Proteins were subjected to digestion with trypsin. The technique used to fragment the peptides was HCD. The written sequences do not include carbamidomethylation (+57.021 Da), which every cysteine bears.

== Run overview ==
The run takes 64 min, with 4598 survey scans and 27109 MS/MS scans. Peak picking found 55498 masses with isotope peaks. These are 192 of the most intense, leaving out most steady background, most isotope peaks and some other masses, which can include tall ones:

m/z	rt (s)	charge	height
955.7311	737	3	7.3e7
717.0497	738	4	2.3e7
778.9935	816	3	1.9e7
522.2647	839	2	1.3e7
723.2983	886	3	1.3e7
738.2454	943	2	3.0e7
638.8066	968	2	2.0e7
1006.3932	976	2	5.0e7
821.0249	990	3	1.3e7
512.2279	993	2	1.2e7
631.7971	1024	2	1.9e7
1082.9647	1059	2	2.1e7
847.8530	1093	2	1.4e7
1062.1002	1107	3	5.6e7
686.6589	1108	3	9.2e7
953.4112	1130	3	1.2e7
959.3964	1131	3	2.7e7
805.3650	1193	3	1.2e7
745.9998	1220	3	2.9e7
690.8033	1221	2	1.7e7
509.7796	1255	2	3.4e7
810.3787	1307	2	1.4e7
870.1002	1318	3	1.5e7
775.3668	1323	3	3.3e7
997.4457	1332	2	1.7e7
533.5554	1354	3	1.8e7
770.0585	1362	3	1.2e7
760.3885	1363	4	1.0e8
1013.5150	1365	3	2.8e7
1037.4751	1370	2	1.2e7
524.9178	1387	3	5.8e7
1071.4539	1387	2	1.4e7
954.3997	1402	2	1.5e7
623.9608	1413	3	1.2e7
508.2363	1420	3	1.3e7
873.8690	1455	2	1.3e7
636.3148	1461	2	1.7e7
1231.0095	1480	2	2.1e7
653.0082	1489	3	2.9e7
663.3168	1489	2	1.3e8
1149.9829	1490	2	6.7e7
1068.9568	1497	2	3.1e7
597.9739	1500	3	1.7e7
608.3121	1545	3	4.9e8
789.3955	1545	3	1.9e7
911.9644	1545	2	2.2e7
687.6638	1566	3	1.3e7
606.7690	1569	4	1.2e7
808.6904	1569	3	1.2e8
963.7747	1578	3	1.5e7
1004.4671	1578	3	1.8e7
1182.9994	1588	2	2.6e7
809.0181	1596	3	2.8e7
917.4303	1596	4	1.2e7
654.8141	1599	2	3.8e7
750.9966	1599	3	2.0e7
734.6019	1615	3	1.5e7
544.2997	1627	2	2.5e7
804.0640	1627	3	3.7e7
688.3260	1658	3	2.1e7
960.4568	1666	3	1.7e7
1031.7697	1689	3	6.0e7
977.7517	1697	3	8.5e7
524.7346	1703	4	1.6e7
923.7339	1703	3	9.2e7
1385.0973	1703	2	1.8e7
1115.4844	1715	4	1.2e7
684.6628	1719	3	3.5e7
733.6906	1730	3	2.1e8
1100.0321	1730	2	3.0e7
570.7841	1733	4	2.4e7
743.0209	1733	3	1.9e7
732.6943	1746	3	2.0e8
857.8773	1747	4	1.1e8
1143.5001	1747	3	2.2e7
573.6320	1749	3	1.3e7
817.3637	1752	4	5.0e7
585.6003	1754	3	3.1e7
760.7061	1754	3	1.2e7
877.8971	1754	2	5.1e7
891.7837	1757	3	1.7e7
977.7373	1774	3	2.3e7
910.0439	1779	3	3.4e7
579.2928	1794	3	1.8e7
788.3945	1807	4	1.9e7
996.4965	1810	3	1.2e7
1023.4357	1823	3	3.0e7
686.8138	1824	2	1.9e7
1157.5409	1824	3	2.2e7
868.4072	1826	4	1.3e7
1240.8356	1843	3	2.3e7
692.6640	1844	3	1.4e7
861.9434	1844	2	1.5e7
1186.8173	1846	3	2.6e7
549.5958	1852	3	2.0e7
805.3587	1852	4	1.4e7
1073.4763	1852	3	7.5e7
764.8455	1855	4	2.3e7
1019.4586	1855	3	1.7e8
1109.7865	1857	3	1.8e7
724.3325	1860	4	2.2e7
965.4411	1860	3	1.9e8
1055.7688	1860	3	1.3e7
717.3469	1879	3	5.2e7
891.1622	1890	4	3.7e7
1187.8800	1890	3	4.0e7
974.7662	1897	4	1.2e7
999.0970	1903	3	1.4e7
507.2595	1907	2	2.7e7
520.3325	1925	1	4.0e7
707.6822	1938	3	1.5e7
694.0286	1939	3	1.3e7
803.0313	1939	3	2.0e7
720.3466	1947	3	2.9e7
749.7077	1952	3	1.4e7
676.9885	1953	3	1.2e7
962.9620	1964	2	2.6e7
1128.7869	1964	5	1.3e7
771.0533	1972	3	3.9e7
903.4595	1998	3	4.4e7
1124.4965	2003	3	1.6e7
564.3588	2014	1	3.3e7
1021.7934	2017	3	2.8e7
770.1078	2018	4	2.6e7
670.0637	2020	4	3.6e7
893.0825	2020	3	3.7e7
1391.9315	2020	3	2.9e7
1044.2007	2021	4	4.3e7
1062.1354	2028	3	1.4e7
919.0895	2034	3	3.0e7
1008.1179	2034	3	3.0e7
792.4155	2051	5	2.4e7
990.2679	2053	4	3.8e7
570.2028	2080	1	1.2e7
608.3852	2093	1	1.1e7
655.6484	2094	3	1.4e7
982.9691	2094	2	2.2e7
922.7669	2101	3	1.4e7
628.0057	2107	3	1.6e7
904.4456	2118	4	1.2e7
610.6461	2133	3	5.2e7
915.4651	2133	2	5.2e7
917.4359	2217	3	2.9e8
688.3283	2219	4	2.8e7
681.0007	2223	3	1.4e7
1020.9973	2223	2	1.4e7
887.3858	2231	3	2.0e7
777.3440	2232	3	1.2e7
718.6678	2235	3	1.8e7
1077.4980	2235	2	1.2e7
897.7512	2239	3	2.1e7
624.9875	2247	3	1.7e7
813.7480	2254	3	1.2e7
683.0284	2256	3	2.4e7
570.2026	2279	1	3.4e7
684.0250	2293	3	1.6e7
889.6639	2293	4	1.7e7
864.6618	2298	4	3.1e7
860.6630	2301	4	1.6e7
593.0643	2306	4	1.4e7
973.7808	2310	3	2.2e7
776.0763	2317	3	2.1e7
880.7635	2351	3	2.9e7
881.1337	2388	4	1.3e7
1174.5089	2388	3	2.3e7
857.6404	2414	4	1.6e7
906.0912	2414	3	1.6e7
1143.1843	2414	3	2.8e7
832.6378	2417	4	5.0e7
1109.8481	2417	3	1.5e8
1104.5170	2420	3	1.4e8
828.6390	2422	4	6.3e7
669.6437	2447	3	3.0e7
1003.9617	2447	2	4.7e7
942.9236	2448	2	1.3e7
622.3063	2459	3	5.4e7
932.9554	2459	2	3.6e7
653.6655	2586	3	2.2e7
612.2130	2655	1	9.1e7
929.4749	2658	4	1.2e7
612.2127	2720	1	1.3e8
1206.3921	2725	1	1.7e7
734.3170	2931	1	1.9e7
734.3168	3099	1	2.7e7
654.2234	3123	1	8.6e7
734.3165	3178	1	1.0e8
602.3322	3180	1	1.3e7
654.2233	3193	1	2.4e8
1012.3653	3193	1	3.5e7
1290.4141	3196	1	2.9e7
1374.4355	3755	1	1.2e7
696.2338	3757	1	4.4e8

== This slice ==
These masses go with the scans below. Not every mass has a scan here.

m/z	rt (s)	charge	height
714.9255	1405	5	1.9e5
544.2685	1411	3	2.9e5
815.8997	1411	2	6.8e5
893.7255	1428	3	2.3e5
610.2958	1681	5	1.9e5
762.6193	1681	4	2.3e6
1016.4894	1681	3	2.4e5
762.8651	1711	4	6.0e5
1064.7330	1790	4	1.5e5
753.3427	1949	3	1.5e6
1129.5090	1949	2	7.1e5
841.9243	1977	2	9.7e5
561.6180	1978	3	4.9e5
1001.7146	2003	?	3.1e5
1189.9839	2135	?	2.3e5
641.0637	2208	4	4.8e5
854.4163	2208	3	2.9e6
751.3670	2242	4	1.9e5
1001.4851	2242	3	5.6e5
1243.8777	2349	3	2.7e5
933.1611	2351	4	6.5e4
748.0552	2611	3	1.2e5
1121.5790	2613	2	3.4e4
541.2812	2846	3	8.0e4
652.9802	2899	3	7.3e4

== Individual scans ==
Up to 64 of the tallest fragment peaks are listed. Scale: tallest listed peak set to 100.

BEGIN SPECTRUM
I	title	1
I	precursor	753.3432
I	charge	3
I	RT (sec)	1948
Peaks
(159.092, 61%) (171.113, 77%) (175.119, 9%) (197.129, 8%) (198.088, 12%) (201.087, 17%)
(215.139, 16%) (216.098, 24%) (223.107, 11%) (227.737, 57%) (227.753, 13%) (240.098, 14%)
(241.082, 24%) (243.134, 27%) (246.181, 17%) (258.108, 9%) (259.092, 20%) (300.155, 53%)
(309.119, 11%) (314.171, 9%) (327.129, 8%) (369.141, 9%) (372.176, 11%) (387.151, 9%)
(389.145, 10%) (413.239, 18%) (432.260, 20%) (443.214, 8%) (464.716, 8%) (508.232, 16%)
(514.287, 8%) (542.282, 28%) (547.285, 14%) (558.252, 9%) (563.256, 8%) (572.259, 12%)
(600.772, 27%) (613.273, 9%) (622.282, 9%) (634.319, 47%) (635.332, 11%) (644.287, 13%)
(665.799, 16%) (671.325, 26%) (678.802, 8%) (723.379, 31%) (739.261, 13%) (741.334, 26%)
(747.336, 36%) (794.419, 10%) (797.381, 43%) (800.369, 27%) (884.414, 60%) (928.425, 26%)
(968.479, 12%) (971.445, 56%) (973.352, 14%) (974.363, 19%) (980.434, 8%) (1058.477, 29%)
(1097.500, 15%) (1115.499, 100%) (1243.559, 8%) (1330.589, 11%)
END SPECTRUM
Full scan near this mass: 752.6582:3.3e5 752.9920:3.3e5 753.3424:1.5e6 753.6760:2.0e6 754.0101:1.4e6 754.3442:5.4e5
Suggested sequence: VAELEEEQSQGSSSYSDWVK
Certainty: 0.99
Next best: none close
Fragment annotation:
246.181	y2 +VK
432.260	y3 +W
547.285	y4 +D
634.319	y5 +S
797.381	y6 +Y
884.414	y7 +S
971.445	y8 +S
1058.477	y9 +S
1115.499	y10 +G
558.252	y10^2
1243.559	y11 +Q
622.282	y11^2
1330.589	y12 +S
665.799	y12^2
171.113	b2 +VA
300.155	b3 +E
413.239	b4 +L
542.282	b5 +E
671.325	b6 +E
800.369	b7 +E
928.425	b8 +Q
613.273	y11-18^2
514.287	a5
747.336	precursor-18^3
198.088	internal-QS-18
201.087	internal-AE
215.139	internal-EL-28
216.098	internal-QS
240.098	internal-EQ-18
241.082	internal-EE-18
243.134	internal-EL
258.108	internal-EQ
259.092	internal-EE
314.171	internal-AEL
369.141	internal-EEQ-18
372.176	internal-ELE
387.151	internal-EEQ
389.145	internal-SDW
443.214	internal-AELE
159.092	imm(W)

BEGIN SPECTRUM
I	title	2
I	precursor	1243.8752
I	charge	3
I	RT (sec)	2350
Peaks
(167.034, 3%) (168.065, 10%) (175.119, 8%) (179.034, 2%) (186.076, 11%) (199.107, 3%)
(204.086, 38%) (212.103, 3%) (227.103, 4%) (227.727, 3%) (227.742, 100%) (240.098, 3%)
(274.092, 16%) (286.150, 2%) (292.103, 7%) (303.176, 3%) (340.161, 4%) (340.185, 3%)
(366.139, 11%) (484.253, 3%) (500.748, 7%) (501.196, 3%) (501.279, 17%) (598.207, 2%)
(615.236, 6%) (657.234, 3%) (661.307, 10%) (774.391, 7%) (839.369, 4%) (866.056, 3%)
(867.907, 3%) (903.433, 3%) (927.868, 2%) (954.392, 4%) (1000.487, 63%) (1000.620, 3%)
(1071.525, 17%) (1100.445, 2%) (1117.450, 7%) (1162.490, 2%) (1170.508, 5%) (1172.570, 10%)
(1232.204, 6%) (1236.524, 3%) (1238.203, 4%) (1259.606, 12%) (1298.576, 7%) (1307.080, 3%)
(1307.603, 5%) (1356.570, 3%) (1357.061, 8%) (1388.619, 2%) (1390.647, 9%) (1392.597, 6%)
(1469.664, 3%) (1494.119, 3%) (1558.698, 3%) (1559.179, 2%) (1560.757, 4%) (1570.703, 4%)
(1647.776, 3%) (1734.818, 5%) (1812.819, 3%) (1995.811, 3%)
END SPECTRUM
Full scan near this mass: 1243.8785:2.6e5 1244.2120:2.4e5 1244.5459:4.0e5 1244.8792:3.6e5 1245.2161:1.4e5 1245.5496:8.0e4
Suggested sequence: GAEQDNPNQYSWGENYAASSGLMSTAPELCPTQR
Certainty: 0.99
Next best: none close
Fragment annotation:
175.119	y1 +R
303.176	y2 +Q
501.279	y4 +PT
661.307	y5 +C
774.391	y6 +L
903.433	y7 +E
1000.487	y8 +P
500.748	y8^2
1071.525	y9 +A
1172.570	y10 +T
1259.606	y11 +S
1390.647	y12 +M
1560.757	y14 +GL
1647.776	y15 +S
1734.818	y16 +S
867.907	y16^2
1307.080	y24^2
1388.619	y25^2 +Y
501.196	b5
615.236	b6 +N
954.392	b9 +PNQ
1117.450	b10 +Y
1995.811	b18
286.150	y2-17
484.253	y4-17
1298.576	y24-17^2
240.098	b3-18
598.207	b6-17
1238.203	precursor-17^3
199.107	internal-PT
212.103	internal-NP
227.103	internal-PE
340.161	internal-PNQ
340.185	internal-PEL

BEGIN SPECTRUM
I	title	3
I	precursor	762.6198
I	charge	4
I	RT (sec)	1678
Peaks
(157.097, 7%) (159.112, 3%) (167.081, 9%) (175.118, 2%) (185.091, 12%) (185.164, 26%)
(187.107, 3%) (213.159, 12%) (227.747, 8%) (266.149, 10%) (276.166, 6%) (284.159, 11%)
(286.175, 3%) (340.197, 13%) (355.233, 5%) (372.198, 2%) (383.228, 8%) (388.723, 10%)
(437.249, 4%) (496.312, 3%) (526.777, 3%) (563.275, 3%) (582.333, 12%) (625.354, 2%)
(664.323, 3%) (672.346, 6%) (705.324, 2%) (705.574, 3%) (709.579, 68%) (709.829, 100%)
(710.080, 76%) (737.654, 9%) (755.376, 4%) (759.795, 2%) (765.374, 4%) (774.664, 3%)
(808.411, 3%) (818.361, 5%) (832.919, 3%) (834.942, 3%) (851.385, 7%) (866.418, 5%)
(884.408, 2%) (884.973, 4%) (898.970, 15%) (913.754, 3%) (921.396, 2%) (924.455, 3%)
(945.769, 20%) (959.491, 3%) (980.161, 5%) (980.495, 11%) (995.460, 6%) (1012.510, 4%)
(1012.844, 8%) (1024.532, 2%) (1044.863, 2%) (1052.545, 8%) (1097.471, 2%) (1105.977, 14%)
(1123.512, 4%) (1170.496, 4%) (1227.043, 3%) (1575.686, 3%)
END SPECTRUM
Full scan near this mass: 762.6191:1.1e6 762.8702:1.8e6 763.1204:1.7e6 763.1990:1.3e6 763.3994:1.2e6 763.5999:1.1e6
Suggested sequence: VIPSVVIEPASNHEGEEHQETTTGTETR
Certainty: 0.99
Next best: none close
Fragment annotation:
175.118	y1 +R
276.166	y2 +T
563.275	y5 +GTE
664.323	y6 +T
765.374	y7 +T
866.418	y8 +T
995.460	y9 +E
1123.512	y10 +Q
1575.686	y14
921.396	y16^2 +HE
1105.977	y20^2
737.654	y20^3
1170.496	y21^2 +E
1227.043	y22^2 +I
818.361	y22^3
851.385	y23^3 +V
884.408	y24^3 +V
945.769	y26^3 +PS
709.579	y26^4
213.159	b2 +VI
496.312	b5 +PSV
1097.471	y20-17^2
185.164	a2
266.149	internal-PSV-18
284.159	internal-PSV
286.175	internal-SVV
383.228	internal-PSVV
625.354	internal-PSVVIE
709.829	y26^4 isotope
710.080	y26^4 2nd isotope
Further peaks fit a co-eluting peptide: TNRPLPPPPSQRPTEQPPGVGQVQEAPSIGVNNSHK (5+, m/z 763.00): b3 372.198, b5 582.333, y7 755.376, y10 1052.545

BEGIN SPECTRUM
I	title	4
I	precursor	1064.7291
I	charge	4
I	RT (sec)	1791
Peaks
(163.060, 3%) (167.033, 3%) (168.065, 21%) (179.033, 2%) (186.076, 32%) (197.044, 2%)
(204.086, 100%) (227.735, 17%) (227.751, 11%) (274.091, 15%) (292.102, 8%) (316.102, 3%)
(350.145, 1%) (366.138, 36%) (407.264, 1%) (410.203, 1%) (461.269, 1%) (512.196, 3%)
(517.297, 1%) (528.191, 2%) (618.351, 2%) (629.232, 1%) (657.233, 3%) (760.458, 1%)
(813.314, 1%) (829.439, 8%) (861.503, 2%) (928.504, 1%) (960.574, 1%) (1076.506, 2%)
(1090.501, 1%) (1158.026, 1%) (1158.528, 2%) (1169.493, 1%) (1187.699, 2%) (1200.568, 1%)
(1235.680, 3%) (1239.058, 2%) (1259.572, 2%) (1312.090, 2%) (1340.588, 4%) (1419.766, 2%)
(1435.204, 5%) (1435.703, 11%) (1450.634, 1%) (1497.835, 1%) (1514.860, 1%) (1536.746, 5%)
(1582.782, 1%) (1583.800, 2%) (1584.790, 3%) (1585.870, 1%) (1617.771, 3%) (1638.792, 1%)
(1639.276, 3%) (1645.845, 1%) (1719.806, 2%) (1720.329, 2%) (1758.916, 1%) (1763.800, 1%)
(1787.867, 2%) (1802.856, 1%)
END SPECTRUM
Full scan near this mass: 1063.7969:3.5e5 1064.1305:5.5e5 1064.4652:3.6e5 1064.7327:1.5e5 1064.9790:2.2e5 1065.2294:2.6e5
Suggested sequence: no reliable match

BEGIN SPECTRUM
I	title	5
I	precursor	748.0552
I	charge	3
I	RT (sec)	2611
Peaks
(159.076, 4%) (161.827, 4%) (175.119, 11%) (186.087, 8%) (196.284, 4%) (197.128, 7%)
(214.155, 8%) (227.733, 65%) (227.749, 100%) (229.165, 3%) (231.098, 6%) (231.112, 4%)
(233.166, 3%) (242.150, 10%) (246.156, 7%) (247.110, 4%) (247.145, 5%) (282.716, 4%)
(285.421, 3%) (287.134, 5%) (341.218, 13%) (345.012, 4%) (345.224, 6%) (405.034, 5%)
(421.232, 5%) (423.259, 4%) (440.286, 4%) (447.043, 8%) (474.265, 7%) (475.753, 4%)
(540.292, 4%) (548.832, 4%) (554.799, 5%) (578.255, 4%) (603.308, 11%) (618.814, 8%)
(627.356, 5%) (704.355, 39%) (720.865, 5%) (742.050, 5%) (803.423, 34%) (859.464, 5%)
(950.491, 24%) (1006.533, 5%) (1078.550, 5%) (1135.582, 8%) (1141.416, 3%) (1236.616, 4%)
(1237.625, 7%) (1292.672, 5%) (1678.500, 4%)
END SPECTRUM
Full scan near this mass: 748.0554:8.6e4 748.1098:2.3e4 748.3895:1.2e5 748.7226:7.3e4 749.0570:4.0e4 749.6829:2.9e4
Suggested sequence: QLVVFGASGFTGQFVTEEVAR
Certainty: 0.99
Next best: none close
Fragment annotation:
175.119	y1 +R
246.156	y2 +A
345.224	y3 +V
474.265	y4 +E
603.308	y5 +E
704.355	y6 +T
803.423	y7 +V
950.491	y8 +F
475.753	y8^2
1078.550	y9 +Q
1135.582	y10 +G
1236.616	y11 +T
618.814	y11^2
720.865	y13^2 +GF
242.150	b2 +QL
341.218	b3 +V
440.286	b4 +V
859.464	b9
1006.533	b10 +F
1292.672	b13 +TGQ
423.259	b4-17
214.155	a2
742.050	precursor-18^3
159.076	internal-AS
186.087	internal-GQ
231.098	internal-TE
247.145	internal-VF
287.134	internal-TGQ

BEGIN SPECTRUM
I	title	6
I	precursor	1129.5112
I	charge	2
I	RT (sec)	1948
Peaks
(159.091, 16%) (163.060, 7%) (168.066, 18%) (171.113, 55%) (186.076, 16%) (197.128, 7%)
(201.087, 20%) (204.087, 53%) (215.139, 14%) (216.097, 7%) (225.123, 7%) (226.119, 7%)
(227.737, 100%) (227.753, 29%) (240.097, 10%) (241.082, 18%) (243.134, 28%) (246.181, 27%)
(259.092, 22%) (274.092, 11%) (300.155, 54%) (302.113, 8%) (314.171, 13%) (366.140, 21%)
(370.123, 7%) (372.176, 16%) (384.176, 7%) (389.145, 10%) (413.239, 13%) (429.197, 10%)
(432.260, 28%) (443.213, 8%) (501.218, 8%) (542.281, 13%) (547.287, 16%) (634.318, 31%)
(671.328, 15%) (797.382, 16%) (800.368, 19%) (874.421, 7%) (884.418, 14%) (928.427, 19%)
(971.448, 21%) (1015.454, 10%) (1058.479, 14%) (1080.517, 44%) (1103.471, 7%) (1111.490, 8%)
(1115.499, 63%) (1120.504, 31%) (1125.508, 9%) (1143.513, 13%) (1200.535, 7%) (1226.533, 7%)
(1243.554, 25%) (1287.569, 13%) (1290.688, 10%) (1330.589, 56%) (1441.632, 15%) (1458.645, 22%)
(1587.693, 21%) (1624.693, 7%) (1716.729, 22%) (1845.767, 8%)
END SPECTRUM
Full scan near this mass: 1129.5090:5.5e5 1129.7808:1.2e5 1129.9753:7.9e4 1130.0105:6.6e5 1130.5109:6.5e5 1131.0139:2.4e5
Same neutral mass as scan 1, in a different charge state and at about the same time. Shared peaks include that scan's y5, y6, y7, y8, y9, y10, y11 and y12.
Suggested sequence: VAELEEEQSQGSSSYSDWVK
Certainty: 0.99
Next best: none close
Fragment annotation:
246.181	y2 +VK
432.260	y3 +W
547.287	y4 +D
634.318	y5 +S
797.382	y6 +Y
884.418	y7 +S
971.448	y8 +S
1058.479	y9 +S
1115.499	y10 +G
1243.554	y11 +Q
1330.589	y12 +S
1458.645	y13 +Q
1587.693	y14 +E
1716.729	y15 +E
1845.767	y16 +E
171.113	b2 +VA
300.155	b3 +E
413.239	b4 +L
542.281	b5 +E
671.328	b6 +E
800.368	b7 +E
928.427	b8 +Q
1015.454	b9 +S
1143.513	b10 +Q
1200.535	b11 +G
1287.569	b12 +S
1624.693	b15 +SSY
1226.533	y11-17
1441.632	y13-17
1125.508	b10-18
1120.504	precursor-18^2
201.087	internal-AE
215.139	internal-EL-28
216.097	internal-QS
225.123	internal-EL-18
241.082	internal-EE-18
243.134	internal-EL
259.092	internal-EE
302.113	internal-DW
314.171	internal-AEL
372.176	internal-ELE
389.145	internal-SDW
443.213	internal-AELE
501.218	internal-ELEE
159.091	imm(W)

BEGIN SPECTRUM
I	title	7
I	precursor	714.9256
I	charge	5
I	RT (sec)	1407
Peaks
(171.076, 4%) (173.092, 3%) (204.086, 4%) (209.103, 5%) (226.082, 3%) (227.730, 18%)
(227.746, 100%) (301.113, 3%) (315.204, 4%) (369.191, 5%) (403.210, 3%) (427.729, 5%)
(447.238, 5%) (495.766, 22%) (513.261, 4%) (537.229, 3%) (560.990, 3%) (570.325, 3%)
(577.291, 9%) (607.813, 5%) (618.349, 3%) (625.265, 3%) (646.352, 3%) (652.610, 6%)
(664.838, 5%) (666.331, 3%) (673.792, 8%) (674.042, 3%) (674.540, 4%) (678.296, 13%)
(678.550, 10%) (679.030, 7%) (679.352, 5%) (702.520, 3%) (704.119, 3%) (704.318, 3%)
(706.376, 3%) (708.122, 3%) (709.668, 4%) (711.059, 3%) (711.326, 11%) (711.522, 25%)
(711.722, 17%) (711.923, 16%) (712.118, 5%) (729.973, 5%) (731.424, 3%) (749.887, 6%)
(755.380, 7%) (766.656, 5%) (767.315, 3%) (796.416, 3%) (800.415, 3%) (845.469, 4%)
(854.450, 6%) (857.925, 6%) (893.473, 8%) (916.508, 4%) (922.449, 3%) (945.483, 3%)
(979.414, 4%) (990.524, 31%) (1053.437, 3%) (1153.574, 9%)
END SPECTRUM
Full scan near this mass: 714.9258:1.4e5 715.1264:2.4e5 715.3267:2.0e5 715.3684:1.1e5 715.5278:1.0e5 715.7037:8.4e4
Suggested sequence: EQHQHSDLDSNQTHSAGTMTSSSSTANIDDLKK
Certainty: 0.60
Next best: none close
Fragment annotation:
618.349	y5
731.424	y6 +I
845.469	y7 +N
916.508	y8 +A
711.326	precursor-18^5
711.522	precursor-17^5
711.722	precursor-17^5 isotope
711.923	precursor-17^5 2nd isotope
712.118	precursor-17^5 3rd isotope

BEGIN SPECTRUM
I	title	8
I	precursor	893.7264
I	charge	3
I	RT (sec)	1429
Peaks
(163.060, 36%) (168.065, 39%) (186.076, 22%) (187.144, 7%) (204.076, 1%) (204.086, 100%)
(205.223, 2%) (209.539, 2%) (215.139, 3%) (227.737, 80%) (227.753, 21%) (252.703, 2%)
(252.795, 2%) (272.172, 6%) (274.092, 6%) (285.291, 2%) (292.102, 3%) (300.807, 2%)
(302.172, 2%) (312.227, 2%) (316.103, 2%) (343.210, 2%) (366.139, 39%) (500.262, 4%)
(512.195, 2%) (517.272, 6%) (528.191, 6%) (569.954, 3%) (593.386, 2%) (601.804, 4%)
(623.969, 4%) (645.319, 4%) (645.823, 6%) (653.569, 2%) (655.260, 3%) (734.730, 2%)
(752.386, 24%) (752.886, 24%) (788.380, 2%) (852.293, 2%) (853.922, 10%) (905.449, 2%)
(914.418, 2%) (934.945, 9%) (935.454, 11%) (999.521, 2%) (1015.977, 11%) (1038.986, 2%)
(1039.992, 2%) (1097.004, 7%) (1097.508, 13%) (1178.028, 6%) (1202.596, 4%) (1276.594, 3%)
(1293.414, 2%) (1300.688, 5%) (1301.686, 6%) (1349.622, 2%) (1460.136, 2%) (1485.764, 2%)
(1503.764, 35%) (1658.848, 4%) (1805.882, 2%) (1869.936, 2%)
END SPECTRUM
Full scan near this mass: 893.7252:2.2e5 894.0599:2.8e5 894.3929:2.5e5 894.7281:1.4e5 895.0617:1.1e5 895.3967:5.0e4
Suggested sequence: TLSPTGNISSAPR, glycosylated (about 1378 Da of glycan, composition uncertain)
Certainty: 0.90
Next best: none close
Fragment annotation:
272.172	y2 +PR
343.210	y3 +A
517.272	y5 +SS
999.521	y10
215.139	b2 +TL
302.172	b3 +S
187.144	a2
168.065	oxonium HexNAc-2H2O
186.076	oxonium HexNAc-H2O
204.086	oxonium HexNAc
366.139	oxonium HexHexNAc
528.191	oxonium Hex2HexNAc
752.386	Y1^2
853.922	Y2^2
934.945	Y3^2
1015.977	Y4^2
1097.004	Y5^2
1300.688	Y0
1503.764	Y1
752.886	Y1^2 isotope
935.454	Y3^2 isotope
1097.508	Y5^2 isotope
1301.686	Y0 isotope

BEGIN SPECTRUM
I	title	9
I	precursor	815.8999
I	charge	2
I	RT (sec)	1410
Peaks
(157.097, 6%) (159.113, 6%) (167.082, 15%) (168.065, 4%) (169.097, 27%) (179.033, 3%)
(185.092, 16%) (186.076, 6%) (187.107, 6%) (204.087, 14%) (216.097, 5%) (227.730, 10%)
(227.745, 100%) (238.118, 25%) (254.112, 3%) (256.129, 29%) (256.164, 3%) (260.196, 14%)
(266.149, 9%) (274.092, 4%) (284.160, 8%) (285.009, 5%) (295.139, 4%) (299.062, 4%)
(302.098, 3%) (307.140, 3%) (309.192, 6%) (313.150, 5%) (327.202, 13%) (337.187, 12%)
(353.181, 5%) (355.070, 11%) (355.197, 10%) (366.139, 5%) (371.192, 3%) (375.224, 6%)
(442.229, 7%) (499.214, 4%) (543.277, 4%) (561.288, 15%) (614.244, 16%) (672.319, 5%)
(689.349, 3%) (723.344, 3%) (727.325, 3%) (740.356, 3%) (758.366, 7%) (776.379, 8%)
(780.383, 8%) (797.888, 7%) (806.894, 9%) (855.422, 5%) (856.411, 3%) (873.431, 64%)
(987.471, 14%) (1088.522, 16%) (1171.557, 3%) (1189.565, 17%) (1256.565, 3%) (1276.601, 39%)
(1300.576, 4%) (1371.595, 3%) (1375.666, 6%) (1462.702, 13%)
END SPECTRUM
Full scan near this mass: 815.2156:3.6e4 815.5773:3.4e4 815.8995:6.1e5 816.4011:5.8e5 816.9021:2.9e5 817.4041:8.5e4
Suggested sequence: APSVSTTNPSQGEDLK
Certainty: 0.99
Next best: none close
Fragment annotation:
260.196	y2 +LK
375.224	y3 +D
561.288	y5 +GE
689.349	y6 +Q
776.379	y7 +S
873.431	y8 +P
987.471	y9 +N
1088.522	y10 +T
1189.565	y11 +T
1276.601	y12 +S
1375.666	y13 +V
1462.702	y14 +S
780.383	y15^2 +P
169.097	b2 +AP
256.129	b3 +S
355.197	b4 +V
442.229	b5 +S
543.277	b6 +T
758.366	b8 +TN
855.422	b9 +P
1256.565	b13
1371.595	b14 +D
672.319	y6-17
856.411	y8-17
1171.557	y11-18
723.344	y14-17^2
238.118	b3-18
337.187	b4-18
740.356	b8-18
327.202	a4
806.894	precursor-18^2
157.097	internal-PS-28
159.113	internal-SV-28
167.082	internal-PS-18
185.092	internal-PS
187.107	internal-SV
216.097	internal-TN
266.149	internal-PSV-18
284.160	internal-PSV
295.139	internal-TNP-18
302.098	internal-GED
313.150	internal-TNP
371.192	internal-PSVS
499.214	internal-PSQGE
614.244	internal-PSQGED

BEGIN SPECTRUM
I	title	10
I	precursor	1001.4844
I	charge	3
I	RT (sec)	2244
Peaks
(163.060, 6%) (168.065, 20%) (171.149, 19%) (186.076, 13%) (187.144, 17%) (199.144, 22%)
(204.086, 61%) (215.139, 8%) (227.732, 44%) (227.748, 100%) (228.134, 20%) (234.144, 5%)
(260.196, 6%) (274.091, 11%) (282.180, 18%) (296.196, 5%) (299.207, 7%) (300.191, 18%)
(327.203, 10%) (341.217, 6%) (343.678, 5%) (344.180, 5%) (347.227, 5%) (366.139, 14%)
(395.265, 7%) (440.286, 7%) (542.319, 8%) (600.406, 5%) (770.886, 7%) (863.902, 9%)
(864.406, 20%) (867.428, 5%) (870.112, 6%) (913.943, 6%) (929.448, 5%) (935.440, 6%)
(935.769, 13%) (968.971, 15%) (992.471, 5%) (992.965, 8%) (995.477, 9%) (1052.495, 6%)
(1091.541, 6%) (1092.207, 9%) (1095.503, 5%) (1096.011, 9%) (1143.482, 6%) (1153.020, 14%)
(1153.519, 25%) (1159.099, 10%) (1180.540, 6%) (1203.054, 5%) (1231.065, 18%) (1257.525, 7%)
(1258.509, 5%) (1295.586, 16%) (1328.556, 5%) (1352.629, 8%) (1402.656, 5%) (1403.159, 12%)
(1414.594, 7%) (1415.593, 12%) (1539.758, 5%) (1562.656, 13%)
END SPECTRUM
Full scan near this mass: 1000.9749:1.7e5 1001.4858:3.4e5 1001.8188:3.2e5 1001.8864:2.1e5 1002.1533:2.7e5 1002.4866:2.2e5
Suggested sequence: VVTIEGVDSNMCCGTHVNNLSDLQVIK
Certainty: 0.90
Next best: none close
Fragment annotation:
260.196	y2 +IK
600.406	y5 +LQV
929.448	y16^2
1095.503	y19^2 +SNM
1153.020	y20^2 +D
1231.065	y22^2 +GV
1295.586	y23^2 +E
1402.656	y25^2 +TI
935.440	y25^3
199.144	b2 +VV
300.191	b3 +T
542.319	b5 +IE
282.180	b3-18
395.265	b4-18
171.149	a2
995.477	precursor-18^3
341.217	internal-LQV
344.180	internal-TIE
935.769	y25^3 isotope
1096.011	y19^2 isotope
1153.519	y20^2 isotope
1403.159	y25^2 isotope
Further peaks fit a co-eluting peptide: GGLVLFSANSNSSCMELSK (2+, m/z 1000.98): b3 228.134, y2 234.144, b4 327.203, y3 347.227, b5 440.286, y13 1414.594

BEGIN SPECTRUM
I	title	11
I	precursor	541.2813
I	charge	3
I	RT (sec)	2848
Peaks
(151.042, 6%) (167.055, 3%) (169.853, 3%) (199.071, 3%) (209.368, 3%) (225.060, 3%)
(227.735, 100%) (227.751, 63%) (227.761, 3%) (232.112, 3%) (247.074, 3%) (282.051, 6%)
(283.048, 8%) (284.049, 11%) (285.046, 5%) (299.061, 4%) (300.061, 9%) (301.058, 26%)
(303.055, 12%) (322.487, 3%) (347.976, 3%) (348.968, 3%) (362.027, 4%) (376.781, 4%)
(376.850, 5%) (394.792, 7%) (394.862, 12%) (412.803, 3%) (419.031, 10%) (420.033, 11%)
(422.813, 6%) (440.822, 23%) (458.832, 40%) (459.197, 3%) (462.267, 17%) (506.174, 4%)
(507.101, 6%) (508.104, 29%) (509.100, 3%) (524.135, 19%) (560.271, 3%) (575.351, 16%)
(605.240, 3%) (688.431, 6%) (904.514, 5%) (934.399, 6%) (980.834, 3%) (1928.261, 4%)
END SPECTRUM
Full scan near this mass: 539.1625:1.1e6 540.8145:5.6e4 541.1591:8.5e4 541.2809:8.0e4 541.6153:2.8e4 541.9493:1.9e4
Suggested sequence: CVDMVISELISTVR
Certainty: 0.90
Next best: none close
Fragment annotation:
462.267	y4
575.351	y5 +I
688.431	y6 +L
904.514	y8 +SE
506.174	b4
605.240	b5 +V
934.399	b8 +ISE
232.112	a2

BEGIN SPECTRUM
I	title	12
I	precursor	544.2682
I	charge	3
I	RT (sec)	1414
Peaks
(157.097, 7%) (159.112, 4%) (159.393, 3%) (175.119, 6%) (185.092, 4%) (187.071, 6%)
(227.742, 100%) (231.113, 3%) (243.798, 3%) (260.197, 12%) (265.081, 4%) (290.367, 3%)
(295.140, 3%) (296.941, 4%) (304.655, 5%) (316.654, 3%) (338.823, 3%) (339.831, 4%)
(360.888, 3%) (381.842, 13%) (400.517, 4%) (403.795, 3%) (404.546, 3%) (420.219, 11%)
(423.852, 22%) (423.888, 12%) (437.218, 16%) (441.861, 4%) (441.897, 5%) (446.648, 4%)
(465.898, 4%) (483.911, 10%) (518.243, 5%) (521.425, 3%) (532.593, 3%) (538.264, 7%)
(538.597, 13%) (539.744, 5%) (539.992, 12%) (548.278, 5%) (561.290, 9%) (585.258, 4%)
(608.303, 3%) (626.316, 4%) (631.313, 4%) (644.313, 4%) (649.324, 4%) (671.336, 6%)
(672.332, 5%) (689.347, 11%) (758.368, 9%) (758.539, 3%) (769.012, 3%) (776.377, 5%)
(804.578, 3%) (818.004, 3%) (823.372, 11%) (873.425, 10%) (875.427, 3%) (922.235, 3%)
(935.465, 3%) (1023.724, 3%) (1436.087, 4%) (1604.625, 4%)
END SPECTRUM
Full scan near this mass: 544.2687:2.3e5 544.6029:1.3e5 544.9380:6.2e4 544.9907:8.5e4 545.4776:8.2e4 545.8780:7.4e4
Same neutral mass as scan 9, in a different charge state and at about the same time. Shared peaks include that scan's b8, y2, y5, y6, y7 and y8.
Suggested sequence: APSVSTTNPSQGEDLK
Certainty: 0.90
Next best: none close
Fragment annotation:
260.197	y2 +LK
561.290	y5 +GED
689.347	y6 +Q
776.377	y7 +S
873.425	y8 +P
437.218	y8^2
758.368	b8
671.336	y6-18
626.316	b7-18
538.264	precursor-18^3
538.597	precursor-17^3

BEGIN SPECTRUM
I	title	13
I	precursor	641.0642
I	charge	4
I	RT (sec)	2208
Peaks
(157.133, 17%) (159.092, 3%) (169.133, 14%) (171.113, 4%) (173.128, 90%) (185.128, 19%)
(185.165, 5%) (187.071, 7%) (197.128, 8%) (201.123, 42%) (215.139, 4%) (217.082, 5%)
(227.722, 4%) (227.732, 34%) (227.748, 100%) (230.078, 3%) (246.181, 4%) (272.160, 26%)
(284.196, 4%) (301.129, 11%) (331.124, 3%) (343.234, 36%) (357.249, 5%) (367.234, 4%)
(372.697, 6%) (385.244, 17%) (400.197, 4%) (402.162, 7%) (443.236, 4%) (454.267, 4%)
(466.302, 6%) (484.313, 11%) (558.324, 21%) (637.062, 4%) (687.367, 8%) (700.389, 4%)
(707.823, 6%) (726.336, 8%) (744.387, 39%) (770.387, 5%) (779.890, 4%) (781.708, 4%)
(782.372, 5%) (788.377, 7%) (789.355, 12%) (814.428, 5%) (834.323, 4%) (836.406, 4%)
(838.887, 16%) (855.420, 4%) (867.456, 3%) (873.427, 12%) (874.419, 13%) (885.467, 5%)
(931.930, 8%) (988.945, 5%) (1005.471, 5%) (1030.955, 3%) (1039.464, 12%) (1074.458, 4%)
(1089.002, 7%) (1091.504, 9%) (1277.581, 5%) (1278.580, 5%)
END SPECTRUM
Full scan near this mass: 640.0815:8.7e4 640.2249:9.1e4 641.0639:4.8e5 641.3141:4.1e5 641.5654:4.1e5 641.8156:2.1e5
Suggested sequence: TVALVTDNAVYHWSMEGESQPVK
Certainty: 0.99
Next best: none close
Fragment annotation:
246.181	y2 +VK
343.234	y3 +P
558.324	y5 +SQ
687.367	y6 +E
744.387	y7 +G
372.697	y7^2
873.427	y8 +E
1091.504	y10 +SM
1277.581	y11 +W
707.823	y12^2 +H
789.355	y13^2 +Y
838.887	y14^2 +V
988.945	y17^2 +DNA
1039.464	y18^2 +T
1089.002	y19^2 +V
726.336	y19^3
201.123	b2 +TV
272.160	b3 +A
385.244	b4 +L
484.313	b5 +V
700.389	b7 +TD
814.428	b8 +N
885.467	b9 +A
454.267	y4-17
855.420	y8-18
1030.955	y18-17^2
367.234	b4-18
466.302	b5-18
867.456	b9-18
770.387	b14-18^2
173.128	a2
357.249	a4
157.133	internal-AL-28
169.133	internal-PV-28
171.113	internal-VA
185.128	internal-AL
187.071	internal-EG
197.128	internal-PV
217.082	internal-TD
230.078	internal-DN
284.196	internal-VAL
301.129	internal-YH
331.124	internal-TDN
400.197	internal-VYH
402.162	internal-TDNA
159.092	imm(W)
1278.580	y11 isotope

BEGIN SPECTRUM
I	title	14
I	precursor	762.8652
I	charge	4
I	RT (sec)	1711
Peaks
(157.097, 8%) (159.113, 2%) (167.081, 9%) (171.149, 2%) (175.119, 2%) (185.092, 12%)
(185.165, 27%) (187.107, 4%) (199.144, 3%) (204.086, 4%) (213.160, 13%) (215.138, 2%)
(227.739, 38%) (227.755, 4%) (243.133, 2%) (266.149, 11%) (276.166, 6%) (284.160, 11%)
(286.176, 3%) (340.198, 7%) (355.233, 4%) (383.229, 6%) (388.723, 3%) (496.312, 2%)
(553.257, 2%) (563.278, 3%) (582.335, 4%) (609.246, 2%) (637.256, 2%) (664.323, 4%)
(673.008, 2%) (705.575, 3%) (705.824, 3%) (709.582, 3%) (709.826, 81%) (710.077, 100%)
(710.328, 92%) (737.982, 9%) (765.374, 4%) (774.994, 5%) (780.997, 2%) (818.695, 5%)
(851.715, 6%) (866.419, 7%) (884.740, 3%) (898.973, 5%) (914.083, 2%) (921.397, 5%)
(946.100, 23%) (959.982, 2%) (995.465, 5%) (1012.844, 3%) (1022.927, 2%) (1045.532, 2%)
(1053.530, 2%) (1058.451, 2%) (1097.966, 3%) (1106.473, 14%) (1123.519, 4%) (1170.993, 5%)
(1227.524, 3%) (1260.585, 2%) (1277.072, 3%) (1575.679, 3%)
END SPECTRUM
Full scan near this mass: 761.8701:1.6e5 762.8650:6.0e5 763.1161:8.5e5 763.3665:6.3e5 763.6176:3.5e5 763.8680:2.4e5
Compared with scan 3, this peptide measures about 0.98 Da heavier. Shared peaks include scan 3's y5, y6, y7, y8, y9, y10, y14 and y16^2. Moved by the same mass, divided by the ion's charge: that scan's y20^2 to 1106.473, y20^3 to 737.982, y21^2 to 1170.993, y22^2 to 1227.524, y22^3 to 818.695.
Suggested sequence: VIPSVVIEPASN[+0.9840]HEGEEHQETTTGTETR
Certainty: 0.90
Next best: none close
Fragment annotation:
175.119	y1 +R
276.166	y2 +T
563.278	y5 +GTE
664.323	y6 +T
765.374	y7 +T
866.419	y8 +T
995.465	y9 +E
1123.519	y10 +Q
1260.585	y11 +H
1575.679	y14 +GEE
921.397	y16^2 +HE
1106.473	y20^2
737.982	y20^3
1170.993	y21^2 +E
780.997	y21^3
1227.524	y22^2 +I
818.695	y22^3
1277.072	y23^2 +V
851.715	y23^3
884.740	y24^3 +V
946.100	y26^3 +PS
709.826	y26^4
213.160	b2 +VI
496.312	b5 +PSV
553.257	y10-18^2
1097.966	y20-17^2
185.165	a2
266.149	internal-PSV-18
284.160	internal-PSV
286.176	internal-SVV
383.229	internal-PSVV
637.256	internal-PASN[+0.9840]HE
710.077	y26^4 isotope
710.328	y26^4 2nd isotope

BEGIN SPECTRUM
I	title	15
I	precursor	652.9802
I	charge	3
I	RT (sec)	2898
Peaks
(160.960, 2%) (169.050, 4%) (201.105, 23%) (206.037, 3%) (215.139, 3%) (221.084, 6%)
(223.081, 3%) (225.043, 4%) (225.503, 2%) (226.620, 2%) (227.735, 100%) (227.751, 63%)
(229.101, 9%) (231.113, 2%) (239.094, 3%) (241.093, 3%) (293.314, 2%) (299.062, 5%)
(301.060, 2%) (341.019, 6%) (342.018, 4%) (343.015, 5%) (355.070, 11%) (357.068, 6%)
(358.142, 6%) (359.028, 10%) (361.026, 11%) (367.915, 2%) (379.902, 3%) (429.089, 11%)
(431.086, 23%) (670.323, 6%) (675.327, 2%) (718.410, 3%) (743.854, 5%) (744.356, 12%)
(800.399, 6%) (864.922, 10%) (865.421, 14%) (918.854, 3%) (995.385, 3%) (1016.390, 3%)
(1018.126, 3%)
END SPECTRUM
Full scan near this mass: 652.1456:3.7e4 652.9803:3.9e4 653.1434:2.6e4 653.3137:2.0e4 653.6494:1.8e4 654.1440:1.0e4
Suggested sequence: MPEMTENETPTKKQHR
Certainty: 0.60
Next best: none close
Fragment annotation:
800.399	y13^2
864.922	y14^2 +E
229.101	b2 +MP
358.142	b3 +E
201.105	a2
865.421	y14^2 isotope

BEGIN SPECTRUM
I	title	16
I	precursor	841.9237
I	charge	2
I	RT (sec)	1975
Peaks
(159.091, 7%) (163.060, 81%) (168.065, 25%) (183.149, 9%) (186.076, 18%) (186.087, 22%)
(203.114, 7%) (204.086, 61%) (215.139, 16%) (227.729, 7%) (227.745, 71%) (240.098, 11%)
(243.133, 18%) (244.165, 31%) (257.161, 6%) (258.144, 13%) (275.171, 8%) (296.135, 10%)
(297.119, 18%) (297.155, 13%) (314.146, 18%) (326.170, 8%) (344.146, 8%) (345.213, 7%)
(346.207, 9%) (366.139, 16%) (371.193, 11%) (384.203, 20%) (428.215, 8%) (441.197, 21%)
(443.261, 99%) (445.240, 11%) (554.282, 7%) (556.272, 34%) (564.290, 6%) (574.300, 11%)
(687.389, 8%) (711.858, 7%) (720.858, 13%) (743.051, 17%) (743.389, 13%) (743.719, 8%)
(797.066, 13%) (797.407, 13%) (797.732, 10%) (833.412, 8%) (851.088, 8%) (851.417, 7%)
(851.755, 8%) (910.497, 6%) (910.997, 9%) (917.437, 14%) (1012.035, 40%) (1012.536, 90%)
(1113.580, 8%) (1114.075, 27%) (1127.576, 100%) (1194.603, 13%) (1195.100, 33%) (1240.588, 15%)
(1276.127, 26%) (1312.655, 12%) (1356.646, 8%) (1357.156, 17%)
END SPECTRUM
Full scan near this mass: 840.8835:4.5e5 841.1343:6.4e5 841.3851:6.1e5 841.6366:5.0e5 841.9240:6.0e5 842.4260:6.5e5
Suggested sequence: LEQGQPIDDLMPAQK
Certainty: 0.99
Next best: none close
Fragment annotation:
275.171	y2 +QK
346.207	y3 +A
443.261	y4 +P
574.300	y5 +M
687.389	y6 +L
917.437	y8 +DD
1127.576	y10 +PI
564.290	y10^2
1312.655	y12 +GQ
720.858	y13^2 +Q
243.133	b2 +LE
371.193	b3 +Q
428.215	b4 +G
556.272	b5 +Q
1240.588	b11
257.161	y2-18
258.144	y2-17
711.858	y13-18^2
215.139	a2
833.412	precursor-17^2
297.155	internal-PAQ
314.146	internal-QGQ
326.170	internal-PID
344.146	internal-IDD
441.197	internal-PIDD
554.282	internal-PIDDL

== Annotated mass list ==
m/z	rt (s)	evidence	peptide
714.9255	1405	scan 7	EQHQHSDLDSNQTHSAGTMTSSSSTANIDDLKK (uncertain)
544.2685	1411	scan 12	APSVSTTNPSQGEDLK
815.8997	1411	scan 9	APSVSTTNPSQGEDLK
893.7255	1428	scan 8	TLSPTGNISSAPR, glycosylated (about 1378 Da of glycan, composition uncertain)
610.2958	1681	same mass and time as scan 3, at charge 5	VIPSVVIEPASNHEGEEHQETTTGTETR
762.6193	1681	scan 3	VIPSVVIEPASNHEGEEHQETTTGTETR
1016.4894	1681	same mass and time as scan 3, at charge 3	VIPSVVIEPASNHEGEEHQETTTGTETR
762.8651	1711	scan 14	VIPSVVIEPASN[+0.9840]HEGEEHQETTTGTETR
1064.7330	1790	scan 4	no label
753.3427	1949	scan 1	VAELEEEQSQGSSSYSDWVK
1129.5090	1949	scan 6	VAELEEEQSQGSSSYSDWVK
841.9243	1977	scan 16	LEQGQPIDDLMPAQK
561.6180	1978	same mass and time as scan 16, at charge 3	LEQGQPIDDLMPAQK
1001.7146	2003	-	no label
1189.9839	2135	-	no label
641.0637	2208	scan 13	TVALVTDNAVYHWSMEGESQPVK
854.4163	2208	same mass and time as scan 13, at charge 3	TVALVTDNAVYHWSMEGESQPVK
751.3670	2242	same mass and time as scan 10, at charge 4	VVTIEGVDSNMCCGTHVNNLSDLQVIK
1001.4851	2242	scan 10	VVTIEGVDSNMCCGTHVNNLSDLQVIK
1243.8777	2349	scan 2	GAEQDNPNQYSWGENYAASSGLMSTAPELCPTQR
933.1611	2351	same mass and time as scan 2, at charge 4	GAEQDNPNQYSWGENYAASSGLMSTAPELCPTQR
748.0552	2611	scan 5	QLVVFGASGFTGQFVTEEVAR
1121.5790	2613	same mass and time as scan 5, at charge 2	QLVVFGASGFTGQFVTEEVAR
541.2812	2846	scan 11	CVDMVISELISTVR
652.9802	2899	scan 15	MPEMTENETPTKKQHR (uncertain)